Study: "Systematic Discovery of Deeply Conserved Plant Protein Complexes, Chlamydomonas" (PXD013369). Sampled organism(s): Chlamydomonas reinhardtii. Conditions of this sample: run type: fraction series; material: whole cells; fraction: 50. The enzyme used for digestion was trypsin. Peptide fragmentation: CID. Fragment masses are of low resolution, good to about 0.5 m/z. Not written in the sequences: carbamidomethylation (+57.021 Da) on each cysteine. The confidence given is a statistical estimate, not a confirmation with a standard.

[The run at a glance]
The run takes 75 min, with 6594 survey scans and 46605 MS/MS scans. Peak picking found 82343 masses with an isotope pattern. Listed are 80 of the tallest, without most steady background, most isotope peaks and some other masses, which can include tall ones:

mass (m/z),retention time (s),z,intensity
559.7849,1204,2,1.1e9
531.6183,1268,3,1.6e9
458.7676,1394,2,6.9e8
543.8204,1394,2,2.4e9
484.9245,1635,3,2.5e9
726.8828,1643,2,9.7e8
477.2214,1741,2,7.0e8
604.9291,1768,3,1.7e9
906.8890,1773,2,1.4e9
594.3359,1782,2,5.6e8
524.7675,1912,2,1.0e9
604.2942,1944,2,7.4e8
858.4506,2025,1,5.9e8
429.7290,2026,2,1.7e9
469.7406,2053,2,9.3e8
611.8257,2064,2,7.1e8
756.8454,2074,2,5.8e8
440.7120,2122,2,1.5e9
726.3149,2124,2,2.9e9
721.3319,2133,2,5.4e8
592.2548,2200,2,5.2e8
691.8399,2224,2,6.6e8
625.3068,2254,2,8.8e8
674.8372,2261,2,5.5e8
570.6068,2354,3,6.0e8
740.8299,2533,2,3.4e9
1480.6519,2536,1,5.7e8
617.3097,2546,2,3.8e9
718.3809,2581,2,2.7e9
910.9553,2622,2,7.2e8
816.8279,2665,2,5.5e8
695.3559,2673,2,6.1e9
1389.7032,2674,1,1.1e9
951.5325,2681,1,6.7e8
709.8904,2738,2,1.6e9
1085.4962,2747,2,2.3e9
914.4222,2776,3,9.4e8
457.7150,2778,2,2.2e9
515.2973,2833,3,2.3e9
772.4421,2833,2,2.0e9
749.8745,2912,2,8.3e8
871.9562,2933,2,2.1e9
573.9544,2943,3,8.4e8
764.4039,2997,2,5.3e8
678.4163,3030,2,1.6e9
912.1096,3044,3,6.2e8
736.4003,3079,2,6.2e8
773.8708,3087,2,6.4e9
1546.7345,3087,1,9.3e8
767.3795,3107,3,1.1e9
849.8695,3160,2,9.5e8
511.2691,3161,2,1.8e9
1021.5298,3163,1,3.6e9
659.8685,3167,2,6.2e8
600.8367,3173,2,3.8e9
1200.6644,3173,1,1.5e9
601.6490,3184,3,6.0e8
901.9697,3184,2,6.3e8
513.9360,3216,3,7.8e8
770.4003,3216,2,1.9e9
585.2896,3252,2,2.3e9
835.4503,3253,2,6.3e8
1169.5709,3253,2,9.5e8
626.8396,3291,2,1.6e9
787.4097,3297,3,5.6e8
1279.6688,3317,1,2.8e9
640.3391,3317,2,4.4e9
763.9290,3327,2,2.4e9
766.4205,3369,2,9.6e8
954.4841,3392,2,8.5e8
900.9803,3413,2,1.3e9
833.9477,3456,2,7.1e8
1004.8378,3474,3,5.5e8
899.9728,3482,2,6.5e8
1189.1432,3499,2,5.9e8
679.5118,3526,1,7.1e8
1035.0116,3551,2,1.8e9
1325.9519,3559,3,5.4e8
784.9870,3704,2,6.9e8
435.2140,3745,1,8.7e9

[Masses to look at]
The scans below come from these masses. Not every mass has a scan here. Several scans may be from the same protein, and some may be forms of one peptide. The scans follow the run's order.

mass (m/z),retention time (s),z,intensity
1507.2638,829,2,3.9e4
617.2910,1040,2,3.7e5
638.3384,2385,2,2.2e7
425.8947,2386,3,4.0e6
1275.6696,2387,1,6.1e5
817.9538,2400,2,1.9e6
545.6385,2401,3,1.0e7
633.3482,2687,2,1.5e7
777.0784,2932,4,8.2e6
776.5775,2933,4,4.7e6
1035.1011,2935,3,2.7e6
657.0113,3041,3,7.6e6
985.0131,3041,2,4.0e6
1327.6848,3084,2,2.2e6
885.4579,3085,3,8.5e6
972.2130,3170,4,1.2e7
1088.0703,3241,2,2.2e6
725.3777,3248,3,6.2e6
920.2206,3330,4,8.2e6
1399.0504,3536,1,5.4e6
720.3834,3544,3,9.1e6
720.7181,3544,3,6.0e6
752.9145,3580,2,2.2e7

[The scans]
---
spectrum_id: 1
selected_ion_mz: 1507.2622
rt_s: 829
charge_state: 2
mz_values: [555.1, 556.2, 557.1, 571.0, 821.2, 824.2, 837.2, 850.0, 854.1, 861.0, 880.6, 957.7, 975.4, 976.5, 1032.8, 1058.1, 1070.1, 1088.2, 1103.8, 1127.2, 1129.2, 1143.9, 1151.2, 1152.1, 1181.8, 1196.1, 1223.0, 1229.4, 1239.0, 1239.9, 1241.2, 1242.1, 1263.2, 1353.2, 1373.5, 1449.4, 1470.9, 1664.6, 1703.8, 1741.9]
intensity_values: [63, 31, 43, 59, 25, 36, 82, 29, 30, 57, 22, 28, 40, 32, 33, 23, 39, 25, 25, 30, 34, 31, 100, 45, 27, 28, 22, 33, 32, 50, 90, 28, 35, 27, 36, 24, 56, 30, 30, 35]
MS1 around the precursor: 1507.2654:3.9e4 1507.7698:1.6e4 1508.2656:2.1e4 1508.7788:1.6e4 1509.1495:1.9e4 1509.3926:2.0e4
Peptide: unassigned

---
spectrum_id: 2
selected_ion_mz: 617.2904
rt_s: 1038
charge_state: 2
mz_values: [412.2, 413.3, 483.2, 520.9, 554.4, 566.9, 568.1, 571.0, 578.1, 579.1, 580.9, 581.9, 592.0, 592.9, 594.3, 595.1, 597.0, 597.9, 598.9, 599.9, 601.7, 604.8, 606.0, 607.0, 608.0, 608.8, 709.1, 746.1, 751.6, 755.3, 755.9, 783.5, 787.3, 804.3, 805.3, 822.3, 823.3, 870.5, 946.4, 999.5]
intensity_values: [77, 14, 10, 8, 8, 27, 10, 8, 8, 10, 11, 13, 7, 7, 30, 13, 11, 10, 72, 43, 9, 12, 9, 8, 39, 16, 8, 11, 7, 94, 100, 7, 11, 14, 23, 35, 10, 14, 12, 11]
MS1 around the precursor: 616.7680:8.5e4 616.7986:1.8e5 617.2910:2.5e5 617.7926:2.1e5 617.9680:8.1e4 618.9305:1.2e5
Peptide: FSESNDAAPPAK
Confidence in the match: near certain, 99%
Source protein: HMG box domain-containing protein (CHLRE_16g672300v5, A8J3F0)
Peak assignments:
- 412.2: y4
- 413.3: y4 M+1
- 483.2: y5
- 554.4: y6
- 608.0: parent-18^2+
- 783.5: y8
- 804.3: b8-18
- 805.3: b8-17
- 822.3: b8
- 823.3: b8 M+1
- 870.5: y9
- 999.5: y10

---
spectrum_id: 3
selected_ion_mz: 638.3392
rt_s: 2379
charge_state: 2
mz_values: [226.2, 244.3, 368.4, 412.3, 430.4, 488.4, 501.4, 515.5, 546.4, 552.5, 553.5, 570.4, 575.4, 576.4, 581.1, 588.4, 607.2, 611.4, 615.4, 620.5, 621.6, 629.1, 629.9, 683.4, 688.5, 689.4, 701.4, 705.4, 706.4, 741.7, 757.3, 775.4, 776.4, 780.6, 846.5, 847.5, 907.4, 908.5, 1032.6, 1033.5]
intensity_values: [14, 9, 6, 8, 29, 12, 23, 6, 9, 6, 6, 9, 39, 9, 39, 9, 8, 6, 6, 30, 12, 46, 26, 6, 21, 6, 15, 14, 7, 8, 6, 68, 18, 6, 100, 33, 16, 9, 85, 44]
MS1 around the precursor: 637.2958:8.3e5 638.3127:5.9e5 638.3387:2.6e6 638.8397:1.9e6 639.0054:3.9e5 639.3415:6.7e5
Peptide: DKWASISALER
Confidence in the match: near certain, 99%
Source protein: HMG box domain-containing protein (CHLRE_16g672300v5, A8J3F0)
Peak assignments:
- 226.2: b2-18
- 244.3: b2
- 412.3: b3-18
- 430.4: b3
- 488.4: y4
- 501.4: b4
- 570.4: b5-18
- 575.4: y5
- 576.4: y5 M+1
- 581.1: y10^2+
- 588.4: b5
- 629.1: parent-18^2+
- 683.4: b6-18
- 688.5: y6
- 689.4: y6 M+1
- 701.4: b6
- 775.4: y7
- 776.4: y7 M+1
- 846.5: y8
- 847.5: y8 M+1
- 1032.6: y9
- 1033.5: y9 M+1

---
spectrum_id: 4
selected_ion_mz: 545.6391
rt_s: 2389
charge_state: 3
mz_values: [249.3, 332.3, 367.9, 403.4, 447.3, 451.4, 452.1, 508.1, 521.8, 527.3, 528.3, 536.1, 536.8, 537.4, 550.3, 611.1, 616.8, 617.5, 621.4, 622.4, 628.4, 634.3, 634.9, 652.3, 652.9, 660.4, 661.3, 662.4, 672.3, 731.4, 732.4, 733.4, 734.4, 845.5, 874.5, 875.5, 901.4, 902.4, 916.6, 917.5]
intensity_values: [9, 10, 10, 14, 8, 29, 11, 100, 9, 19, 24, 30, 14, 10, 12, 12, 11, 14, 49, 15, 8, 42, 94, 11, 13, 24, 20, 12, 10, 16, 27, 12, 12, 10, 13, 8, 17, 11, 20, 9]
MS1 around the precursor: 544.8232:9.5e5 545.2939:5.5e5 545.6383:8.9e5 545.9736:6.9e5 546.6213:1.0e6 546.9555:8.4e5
Peptide: AAARPVTAYIAFANAK
Confidence in the match: very likely, 90%
Source protein: HMG box domain-containing protein (CHLRE_16g672300v5, A8J3F0)
Peak assignments:
- 332.3: y3
- 367.9: y7^2+
- 403.4: y4
- 451.4: b9^2+
- 508.1: b10^2+
- 550.3: y5
- 616.8: b12^2+
- 621.4: y6
- 622.4: y6 M+1
- 652.3: b13^2+
- 734.4: y7
- 901.4: b9
- 902.4: b9 M+1

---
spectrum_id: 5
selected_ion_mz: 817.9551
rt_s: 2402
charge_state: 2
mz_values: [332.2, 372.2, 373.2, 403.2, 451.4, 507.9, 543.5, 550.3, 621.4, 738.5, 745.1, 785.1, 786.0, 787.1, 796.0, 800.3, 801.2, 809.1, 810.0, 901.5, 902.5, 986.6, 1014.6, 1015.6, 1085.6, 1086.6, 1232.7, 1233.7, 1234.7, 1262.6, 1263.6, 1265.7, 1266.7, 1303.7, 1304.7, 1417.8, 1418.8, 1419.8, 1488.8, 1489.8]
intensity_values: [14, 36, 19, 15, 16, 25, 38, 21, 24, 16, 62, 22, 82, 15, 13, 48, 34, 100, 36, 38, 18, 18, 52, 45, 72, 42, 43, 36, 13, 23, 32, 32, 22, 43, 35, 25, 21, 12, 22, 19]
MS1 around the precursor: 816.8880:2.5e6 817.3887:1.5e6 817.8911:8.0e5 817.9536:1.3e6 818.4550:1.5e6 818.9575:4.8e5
The same neutral mass as scan 4, at another charge and at about the same time. Recurring here: that scan's b9, b9^2+, b10^2+, y3, y4, y5 and y6.
Peptide: AAARPVTAYIAFANAK
Confidence in the match: near certain, 99%
Source protein: HMG box domain-containing protein (CHLRE_16g672300v5, A8J3F0)
Peak assignments:
- 332.2: y3
- 403.2: y4
- 451.4: b9^2+
- 507.9: b10^2+
- 543.5: b11^2+
- 550.3: y5
- 621.4: y6
- 738.5: b8
- 745.1: b15^2+
- 809.1: parent-18^2+
- 901.5: b9
- 902.5: b9 M+1
- 986.6: a10
- 1014.6: b10
- 1085.6: b11
- 1086.6: b11 M+1
- 1232.7: b12
- 1233.7: b12 M+1
- 1265.7: y12
- 1266.7: y12 M+1
- 1303.7: b13
- 1304.7: b13 M+1
- 1417.8: b14
- 1418.8: b14 M+1
- 1488.8: b15
- 1489.8: b15 M+1

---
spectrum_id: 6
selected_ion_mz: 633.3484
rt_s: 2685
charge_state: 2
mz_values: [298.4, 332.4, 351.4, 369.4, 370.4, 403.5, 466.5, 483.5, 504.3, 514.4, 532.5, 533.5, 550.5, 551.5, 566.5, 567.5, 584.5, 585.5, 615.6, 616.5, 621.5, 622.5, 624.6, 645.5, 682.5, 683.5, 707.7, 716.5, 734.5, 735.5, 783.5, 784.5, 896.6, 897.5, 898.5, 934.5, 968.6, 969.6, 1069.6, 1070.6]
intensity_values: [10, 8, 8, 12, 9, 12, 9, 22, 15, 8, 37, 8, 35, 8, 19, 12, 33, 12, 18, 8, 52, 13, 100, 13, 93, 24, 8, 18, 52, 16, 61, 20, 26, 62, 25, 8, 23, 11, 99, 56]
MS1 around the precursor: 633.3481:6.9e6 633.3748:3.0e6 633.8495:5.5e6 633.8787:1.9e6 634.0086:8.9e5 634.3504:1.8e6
Relative to scan 4, the neutral mass is about 369.21 Da lighter. Recurring here: that scan's y3, y4, y5, y6 and y7. Moved by the same mass: scan 4's b9 to 532.5 (b5 here).
Peptide: PVTAYIAFANAK
Confidence in the match: near certain, 99%
Source protein: HMG box domain-containing protein (CHLRE_16g672300v5, A8J3F0)
Peak assignments:
- 298.4: b3
- 332.4: y3
- 351.4: b4-18
- 369.4: b4
- 403.5: y4
- 504.3: a5
- 514.4: b5-18
- 532.5: b5
- 533.5: b5 M+1
- 550.5: y5
- 551.5: y5 M+1
- 621.5: y6
- 622.5: y6 M+1
- 624.6: parent-18^2+
- 645.5: b6
- 716.5: b7
- 734.5: y7
- 735.5: y7 M+1
- 897.5: y8
- 898.5: y8 M+1
- 934.5: b9
- 968.6: y9
- 969.6: y9 M+1
- 1069.6: y10
- 1070.6: y10 M+1

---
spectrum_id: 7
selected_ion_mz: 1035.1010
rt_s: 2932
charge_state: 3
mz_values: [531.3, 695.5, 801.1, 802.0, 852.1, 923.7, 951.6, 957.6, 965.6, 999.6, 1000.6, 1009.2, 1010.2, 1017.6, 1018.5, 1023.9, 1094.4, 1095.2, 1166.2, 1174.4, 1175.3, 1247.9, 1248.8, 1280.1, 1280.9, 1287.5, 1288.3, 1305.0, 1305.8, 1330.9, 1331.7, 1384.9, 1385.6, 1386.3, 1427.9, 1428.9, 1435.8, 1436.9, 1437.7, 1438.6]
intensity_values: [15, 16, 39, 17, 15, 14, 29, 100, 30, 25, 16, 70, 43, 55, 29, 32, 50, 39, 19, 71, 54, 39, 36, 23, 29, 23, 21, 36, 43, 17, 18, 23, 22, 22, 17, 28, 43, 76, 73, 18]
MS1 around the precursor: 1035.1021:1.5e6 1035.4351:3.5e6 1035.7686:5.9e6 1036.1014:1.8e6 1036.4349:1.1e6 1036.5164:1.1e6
Peptide: SFTCNFCGLSNNTPDHYFCHLSPDGR
Confidence in the match: very likely, 90%
Source protein: COP-II coat subunit (CHLRE_01g035850v5, A0A2K3E722)
Peak assignments:
- 531.3: y5
- 801.1: y13^2+ or b14^2+
- 923.7: y23^3+
- 965.6: y16^2+
- 999.6: b17-18^2+
- 1009.2: y17^2+
- 1094.4: y19^2+
- 1174.4: b10 or y20^2+
- 1247.9: y21^2+
- 1287.5: b21^2+
- 1305.0: y22^2+
- 1330.9: b22^2+
- 1384.9: y23^2+
- 1385.6: b12-17
- 1436.9: b24^2+

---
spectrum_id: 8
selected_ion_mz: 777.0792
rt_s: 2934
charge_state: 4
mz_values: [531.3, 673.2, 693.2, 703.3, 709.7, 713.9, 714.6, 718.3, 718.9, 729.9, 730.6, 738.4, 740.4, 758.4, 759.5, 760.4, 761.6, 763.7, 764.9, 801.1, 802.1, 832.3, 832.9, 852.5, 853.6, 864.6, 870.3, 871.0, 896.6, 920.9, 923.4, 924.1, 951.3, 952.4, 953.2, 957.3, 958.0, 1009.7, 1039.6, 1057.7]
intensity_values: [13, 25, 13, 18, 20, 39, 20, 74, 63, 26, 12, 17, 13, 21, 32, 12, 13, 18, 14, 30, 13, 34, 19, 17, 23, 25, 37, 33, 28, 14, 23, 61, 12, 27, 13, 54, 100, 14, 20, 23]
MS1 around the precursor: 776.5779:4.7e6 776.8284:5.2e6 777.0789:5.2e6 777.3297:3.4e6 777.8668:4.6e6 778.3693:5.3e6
Peptide: SFTCNFCGLSNNTPDHYFCHLSPDGR picked at isotope +2
Confidence in the match: likely, 65%
Next best: something unlisted, long shot, 35%
Source protein: COP-II coat subunit (CHLRE_01g035850v5, A0A2K3E722), if the peptide is right
Peak assignments:
- 531.3: y5
- 673.2: y17^3+
- 729.9: y19^3+
- 801.1: y13^2+ or b14^2+
- 832.3: y21^3+
- 870.3: y22^3+
- 923.4: y8-18 or y23^3+
- 957.3: y24^3+ or b8-17

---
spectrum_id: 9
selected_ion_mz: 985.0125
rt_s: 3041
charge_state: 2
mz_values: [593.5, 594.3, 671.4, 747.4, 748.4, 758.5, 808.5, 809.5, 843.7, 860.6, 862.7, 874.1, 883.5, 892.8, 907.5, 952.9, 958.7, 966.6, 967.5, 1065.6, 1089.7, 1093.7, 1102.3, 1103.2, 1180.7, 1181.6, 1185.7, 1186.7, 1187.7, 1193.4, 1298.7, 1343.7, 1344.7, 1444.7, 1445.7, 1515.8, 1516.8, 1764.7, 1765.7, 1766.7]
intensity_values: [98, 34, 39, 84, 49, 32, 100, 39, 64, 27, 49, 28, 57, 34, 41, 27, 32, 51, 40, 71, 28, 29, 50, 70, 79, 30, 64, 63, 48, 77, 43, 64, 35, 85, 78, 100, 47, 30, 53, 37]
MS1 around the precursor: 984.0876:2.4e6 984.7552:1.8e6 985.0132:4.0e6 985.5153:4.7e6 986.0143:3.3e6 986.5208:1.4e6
Peptide: ALVGIATYDSAVHFYSVR
Confidence in the match: near certain, 99%
Source protein: COP-II coat subunit (CHLRE_01g035850v5, A0A2K3E722)
Peak assignments:
- 671.4: y5
- 758.5: y13^2+
- 808.5: y6
- 809.5: y6 M+1
- 843.7: y15^2+
- 907.5: y7
- 1065.6: y9
- 1180.7: y10
- 1181.6: y10 M+1
- 1298.7: b13
- 1343.7: y11
- 1344.7: y11 M+1
- 1444.7: y12
- 1515.8: y13
- 1516.8: y13 M+1

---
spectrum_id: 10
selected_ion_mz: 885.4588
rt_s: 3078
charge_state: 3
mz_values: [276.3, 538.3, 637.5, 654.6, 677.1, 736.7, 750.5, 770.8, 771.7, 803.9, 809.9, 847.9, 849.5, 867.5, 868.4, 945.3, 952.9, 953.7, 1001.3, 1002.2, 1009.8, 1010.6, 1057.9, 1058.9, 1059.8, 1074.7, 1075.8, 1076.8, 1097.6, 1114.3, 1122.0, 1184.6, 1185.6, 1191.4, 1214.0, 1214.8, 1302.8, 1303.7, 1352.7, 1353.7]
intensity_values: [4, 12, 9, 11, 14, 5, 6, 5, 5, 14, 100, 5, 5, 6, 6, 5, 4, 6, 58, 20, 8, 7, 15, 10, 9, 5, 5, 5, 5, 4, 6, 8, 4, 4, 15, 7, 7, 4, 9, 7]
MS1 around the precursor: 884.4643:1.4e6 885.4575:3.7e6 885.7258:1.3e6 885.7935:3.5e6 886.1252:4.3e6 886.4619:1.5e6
Peptide: IDPSQIPRPVAQPASSEMLVFDTR
Confidence in the match: near certain, 99%
Source protein: COP-II coat subunit (CHLRE_01g035850v5, A0A2K3E722)
Peak assignments:
- 276.3: y2
- 538.3: y4
- 637.5: y5
- 654.6: b6
- 677.1: y12^2+
- 750.5: y6
- 803.9: y22-17^3+ or y22-18^3+
- 847.9: y23^3+
- 1001.3: y18^2+
- 1009.8: b19^2+
- 1010.6: y8
- 1057.9: y19^2+
- 1097.6: y9
- 1184.6: y10
- 1185.6: y10 M+1
- 1214.0: y22^2+
- 1302.8: b12
- 1303.7: b12 M+1
- 1352.7: y12
- 1353.7: y12 M+1

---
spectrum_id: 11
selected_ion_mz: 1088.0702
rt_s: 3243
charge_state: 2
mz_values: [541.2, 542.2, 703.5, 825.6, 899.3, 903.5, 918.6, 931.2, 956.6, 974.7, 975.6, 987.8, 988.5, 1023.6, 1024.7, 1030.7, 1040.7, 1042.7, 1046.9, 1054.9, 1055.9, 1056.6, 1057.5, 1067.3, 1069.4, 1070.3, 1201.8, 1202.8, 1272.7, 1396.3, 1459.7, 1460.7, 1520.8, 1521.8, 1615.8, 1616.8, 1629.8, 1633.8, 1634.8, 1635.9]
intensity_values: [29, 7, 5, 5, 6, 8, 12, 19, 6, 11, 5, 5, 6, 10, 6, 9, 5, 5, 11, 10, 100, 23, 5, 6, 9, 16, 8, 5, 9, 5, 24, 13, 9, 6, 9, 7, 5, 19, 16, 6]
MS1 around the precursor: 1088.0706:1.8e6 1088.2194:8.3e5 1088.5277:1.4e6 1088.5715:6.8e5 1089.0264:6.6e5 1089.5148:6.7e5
Peptide: AQNPDKTM[Oxidation]AQVASLLGSIWK picked at isotope +1
Confidence in the match: very likely, 90%
Source protein: HMG box domain-containing protein (CHLRE_16g672300v5, A8J3F0)
Peak assignments:
- 703.5: y6
- 903.5: y8
- 931.2: y17^2+
- 956.6: y9-18
- 974.7: y9
- 975.6: y9 M+1
- 988.5: y18^2+
- 1201.8: y11
- 1202.8: y11 M+1
- 1272.7: y12
- 1520.8: y14
- 1521.8: y14 M+1

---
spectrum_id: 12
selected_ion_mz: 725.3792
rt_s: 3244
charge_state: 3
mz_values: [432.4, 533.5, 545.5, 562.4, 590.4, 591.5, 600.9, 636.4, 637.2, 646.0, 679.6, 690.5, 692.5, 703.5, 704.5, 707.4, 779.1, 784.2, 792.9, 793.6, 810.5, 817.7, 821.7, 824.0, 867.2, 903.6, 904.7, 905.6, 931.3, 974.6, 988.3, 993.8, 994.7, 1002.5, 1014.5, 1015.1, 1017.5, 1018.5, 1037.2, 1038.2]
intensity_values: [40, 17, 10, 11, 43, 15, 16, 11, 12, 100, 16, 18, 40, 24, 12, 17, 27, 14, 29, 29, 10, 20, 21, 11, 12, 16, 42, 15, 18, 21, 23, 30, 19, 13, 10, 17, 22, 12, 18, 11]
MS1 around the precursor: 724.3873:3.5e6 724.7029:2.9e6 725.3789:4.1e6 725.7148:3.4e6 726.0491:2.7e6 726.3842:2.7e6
Peptide: AQNPDKTM[Oxidation]AQVASLLGSIWK
Confidence in the match: near certain, 99%
Source protein: HMG box domain-containing protein (CHLRE_16g672300v5, A8J3F0)
Peak assignments:
- 533.5: y4
- 590.4: y5
- 591.5: y5 M+1
- 600.9: b11^2+
- 636.4: b12^2+ or b6-18
- 637.2: y12^2+
- 703.5: y6
- 704.5: y6 M+1
- 792.9: b15^2+
- 821.7: b16^2+
- 903.6: y8
- 931.3: y17^2+
- 974.6: y9
- 988.3: y18^2+
- 1014.5: b19^2+

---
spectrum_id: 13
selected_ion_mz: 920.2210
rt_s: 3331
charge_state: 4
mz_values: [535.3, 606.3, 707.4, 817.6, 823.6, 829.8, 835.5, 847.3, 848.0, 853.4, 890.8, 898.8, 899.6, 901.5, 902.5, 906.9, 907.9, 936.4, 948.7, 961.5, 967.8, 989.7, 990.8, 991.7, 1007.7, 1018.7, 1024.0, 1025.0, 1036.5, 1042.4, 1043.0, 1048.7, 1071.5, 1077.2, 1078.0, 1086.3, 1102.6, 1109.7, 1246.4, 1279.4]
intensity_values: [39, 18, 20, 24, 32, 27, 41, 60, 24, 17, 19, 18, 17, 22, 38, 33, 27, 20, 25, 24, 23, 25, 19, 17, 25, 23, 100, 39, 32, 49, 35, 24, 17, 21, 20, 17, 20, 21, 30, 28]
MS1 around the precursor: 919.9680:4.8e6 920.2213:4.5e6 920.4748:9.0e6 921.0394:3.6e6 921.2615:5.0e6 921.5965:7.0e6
Peptide: EYVFRPPMQPTHVFLIDVSQTAIATGATASLCR picked at isotope +1
Confidence in the match: very likely, 85%
Next best: something unlisted, long shot, 15%
Source protein: COP-II coat subunit (CHLRE_01g035850v5, A0A2K3E722)
Peak assignments:
- 535.3: y4
- 606.3: y5
- 707.4: y6
- 829.8: b21^3+
- 835.5: y8
- 936.4: y9
- 1007.7: y10
- 1102.6: y11-18
- 1279.4: b22^2+

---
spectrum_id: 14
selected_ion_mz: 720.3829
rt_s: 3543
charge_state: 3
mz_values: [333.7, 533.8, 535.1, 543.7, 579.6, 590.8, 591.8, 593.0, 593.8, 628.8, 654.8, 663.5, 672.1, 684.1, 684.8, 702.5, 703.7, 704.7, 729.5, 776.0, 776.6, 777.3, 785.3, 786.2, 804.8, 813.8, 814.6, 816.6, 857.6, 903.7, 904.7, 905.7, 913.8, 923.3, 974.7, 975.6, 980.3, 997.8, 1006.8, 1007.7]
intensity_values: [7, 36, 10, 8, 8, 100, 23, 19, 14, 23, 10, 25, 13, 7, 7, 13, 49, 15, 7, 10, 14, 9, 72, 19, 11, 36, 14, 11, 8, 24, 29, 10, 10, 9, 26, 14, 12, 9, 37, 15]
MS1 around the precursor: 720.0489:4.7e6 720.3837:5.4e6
Peptide: AQNPDKTMAQVASLLGSIWK picked at isotope +1
Confidence in the match: likely, 70%
Next best: AQN[Deamidated]PDKTMAQVASLLGSIWK, long shot, 20%; AQ[Deamidated]NPDKTMAQVASLLGSIWK, long shot, 5%; AQNPDKTMAQ[Deamidated]VASLLGSIWK, long shot, 5%
The extra dalton could be deamidation or an isotope peak.
Source protein: HMG box domain-containing protein (CHLRE_16g672300v5, A8J3F0)
Peak assignments (first sequence):
- 543.7: b10^2+
- 672.1: b13^2+
- 702.5: y13^2+
- 703.7: y6
- 704.7: y6 M+1
- 776.0: b15-18^2+
- 785.3: b15^2+
- 813.8: b16^2+
- 816.6: y7
- 903.7: y8
- 904.7: b18-18^2+
- 913.8: b18^2+
- 923.3: y17^2+
- 974.7: y9
- 975.6: y9 M+1
- 980.3: y18^2+
- 997.8: b19-18^2+
- 1006.8: b19^2+

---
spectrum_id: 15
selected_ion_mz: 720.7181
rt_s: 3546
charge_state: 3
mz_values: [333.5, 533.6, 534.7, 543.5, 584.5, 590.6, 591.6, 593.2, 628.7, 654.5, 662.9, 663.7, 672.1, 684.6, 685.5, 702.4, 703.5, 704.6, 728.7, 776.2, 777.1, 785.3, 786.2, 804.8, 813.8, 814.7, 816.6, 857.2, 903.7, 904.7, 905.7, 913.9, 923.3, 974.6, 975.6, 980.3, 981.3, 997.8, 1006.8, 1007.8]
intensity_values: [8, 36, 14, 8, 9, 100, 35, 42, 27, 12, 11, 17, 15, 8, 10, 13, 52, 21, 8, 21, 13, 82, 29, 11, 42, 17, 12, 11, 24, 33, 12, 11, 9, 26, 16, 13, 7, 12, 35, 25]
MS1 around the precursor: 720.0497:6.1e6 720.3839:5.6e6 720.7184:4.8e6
Peptide: AQNPDKTMAQVASLLGSIWK picked at isotope +2
Confidence in the match: very likely, 90%
Next best: AQN[Deamidated]PDKTMAQVASLLGSIWK picked at isotope +1, long shot, 5%
The extra dalton could be deamidation or an isotope peak.
Source protein: HMG box domain-containing protein (CHLRE_16g672300v5, A8J3F0)
Peak assignments (first sequence):
- 333.5: y2
- 533.6: y4
- 534.7: y4 M+1
- 543.5: b10^2+
- 590.6: y5
- 591.6: y5 M+1
- 593.2: b11^2+
- 654.5: b6
- 672.1: b13^2+
- 685.5: y6-18
- 702.4: y13^2+
- 703.5: y6
- 704.6: y6 M+1
- 728.7: b14^2+
- 776.2: b15-18^2+
- 785.3: b15^2+
- 813.8: b16^2+
- 816.6: y7
- 857.2: b17^2+
- 903.7: y8
- 904.7: b18-18^2+
- 913.9: b18^2+
- 923.3: y17^2+
- 974.6: y9
- 975.6: y9 M+1
- 980.3: y18^2+
- 997.8: b19-18^2+
- 1006.8: b19^2+

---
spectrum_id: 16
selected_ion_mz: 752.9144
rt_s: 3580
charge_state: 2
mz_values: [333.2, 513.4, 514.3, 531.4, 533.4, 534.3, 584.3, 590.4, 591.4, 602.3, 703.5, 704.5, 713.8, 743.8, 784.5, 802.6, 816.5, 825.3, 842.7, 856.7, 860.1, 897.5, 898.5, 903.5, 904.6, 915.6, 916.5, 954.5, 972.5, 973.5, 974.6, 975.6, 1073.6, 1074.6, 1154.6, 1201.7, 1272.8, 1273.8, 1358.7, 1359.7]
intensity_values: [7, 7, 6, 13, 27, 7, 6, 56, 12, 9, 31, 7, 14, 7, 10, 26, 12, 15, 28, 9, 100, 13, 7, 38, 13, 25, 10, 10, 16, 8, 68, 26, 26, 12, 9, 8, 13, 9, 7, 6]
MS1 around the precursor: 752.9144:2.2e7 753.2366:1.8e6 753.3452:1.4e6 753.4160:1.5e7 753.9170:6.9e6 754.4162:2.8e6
Relative to scan 12, the neutral mass is about 669.30 Da lighter. Recurring here: scan 12's y4, y5, y6, y8 and y9.
Peptide: TMAQVASLLGSIWK
Confidence in the match: near certain, 99%
Source protein: HMG box domain-containing protein (CHLRE_16g672300v5, A8J3F0)
Peak assignments:
- 333.2: y2
- 513.4: b5-18
- 531.4: b5
- 533.4: y4
- 534.3: y4 M+1
- 584.3: b6-18
- 590.4: y5
- 591.4: y5 M+1
- 602.3: b6
- 703.5: y6
- 704.5: y6 M+1
- 743.8: parent-18^2+
- 784.5: b8-18
- 816.5: y7
- 897.5: b9-18
- 903.5: y8
- 904.6: y8 M+1
- 915.6: b9
- 916.5: b9 M+1
- 954.5: b10-18
- 972.5: b10
- 973.5: b10 M+1
- 974.6: y9
- 975.6: y9 M+1
- 1073.6: y10
- 1074.6: y10 M+1
- 1154.6: b12-18
- 1201.7: y11
- 1272.8: y12
- 1273.8: y12 M+1
- 1358.7: b13
- 1359.7: b13 M+1

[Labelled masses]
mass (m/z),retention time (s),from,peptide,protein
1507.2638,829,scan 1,no label,-
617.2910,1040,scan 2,FSESNDAAPPAK,HMG box domain-containing protein (A8J3F0)
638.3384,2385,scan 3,DKWASISALER,HMG box domain-containing protein (A8J3F0)
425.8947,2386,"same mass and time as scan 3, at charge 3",DKWASISALER,HMG box domain-containing protein (A8J3F0)
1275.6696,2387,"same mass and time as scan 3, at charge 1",DKWASISALER,HMG box domain-containing protein (A8J3F0)
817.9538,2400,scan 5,AAARPVTAYIAFANAK,HMG box domain-containing protein (A8J3F0)
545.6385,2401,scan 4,AAARPVTAYIAFANAK,HMG box domain-containing protein (A8J3F0)
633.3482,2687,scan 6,PVTAYIAFANAK,HMG box domain-containing protein (A8J3F0)
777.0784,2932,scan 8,SFTCNFCGLSNNTPDHYFCHLSPDGR picked at isotope +2 (uncertain),"COP-II coat subunit (A0A2K3E722), if the peptide is right"
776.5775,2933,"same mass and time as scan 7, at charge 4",SFTCNFCGLSNNTPDHYFCHLSPDGR,COP-II coat subunit (A0A2K3E722)
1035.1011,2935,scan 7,SFTCNFCGLSNNTPDHYFCHLSPDGR,COP-II coat subunit (A0A2K3E722)
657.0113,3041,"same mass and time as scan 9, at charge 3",ALVGIATYDSAVHFYSVR,COP-II coat subunit (A0A2K3E722)
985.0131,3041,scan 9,ALVGIATYDSAVHFYSVR,COP-II coat subunit (A0A2K3E722)
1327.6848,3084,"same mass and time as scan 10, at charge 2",IDPSQIPRPVAQPASSEMLVFDTR,COP-II coat subunit (A0A2K3E722)
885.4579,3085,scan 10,IDPSQIPRPVAQPASSEMLVFDTR,COP-II coat subunit (A0A2K3E722)
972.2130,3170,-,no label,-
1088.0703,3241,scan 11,AQNPDKTM[Oxidation]AQVASLLGSIWK picked at isotope +1,HMG box domain-containing protein (A8J3F0)
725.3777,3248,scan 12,AQNPDKTM[Oxidation]AQVASLLGSIWK,HMG box domain-containing protein (A8J3F0)
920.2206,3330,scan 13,EYVFRPPMQPTHVFLIDVSQTAIATGATASLCR picked at isotope +1,COP-II coat subunit (A0A2K3E722)
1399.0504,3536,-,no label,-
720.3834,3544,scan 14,AQNPDKTMAQVASLLGSIWK picked at isotope +1 (uncertain),HMG box domain-containing protein (A8J3F0)
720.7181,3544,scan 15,AQNPDKTMAQVASLLGSIWK picked at isotope +2,HMG box domain-containing protein (A8J3F0)
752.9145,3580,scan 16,TMAQVASLLGSIWK,HMG box domain-containing protein (A8J3F0)

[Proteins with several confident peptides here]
- Scans 2, 3, 4, 5, 6, 11, 12, 14, 15 and 16: 6 peptides of HMG box domain-containing protein (CHLRE_16g672300v5, A8J3F0). These scans cover residues 26-37, 98-108, 135-150 and 156-175 of its 206 residues.
- Scans 7, 9, 10 and 13: 4 peptides of COP-II coat subunit (CHLRE_01g035850v5, A0A2K3E722). These scans cover residues 301-324, 422-447, 469-501 and 516-533 of its 1071 residues. Scan 8 may belong here too.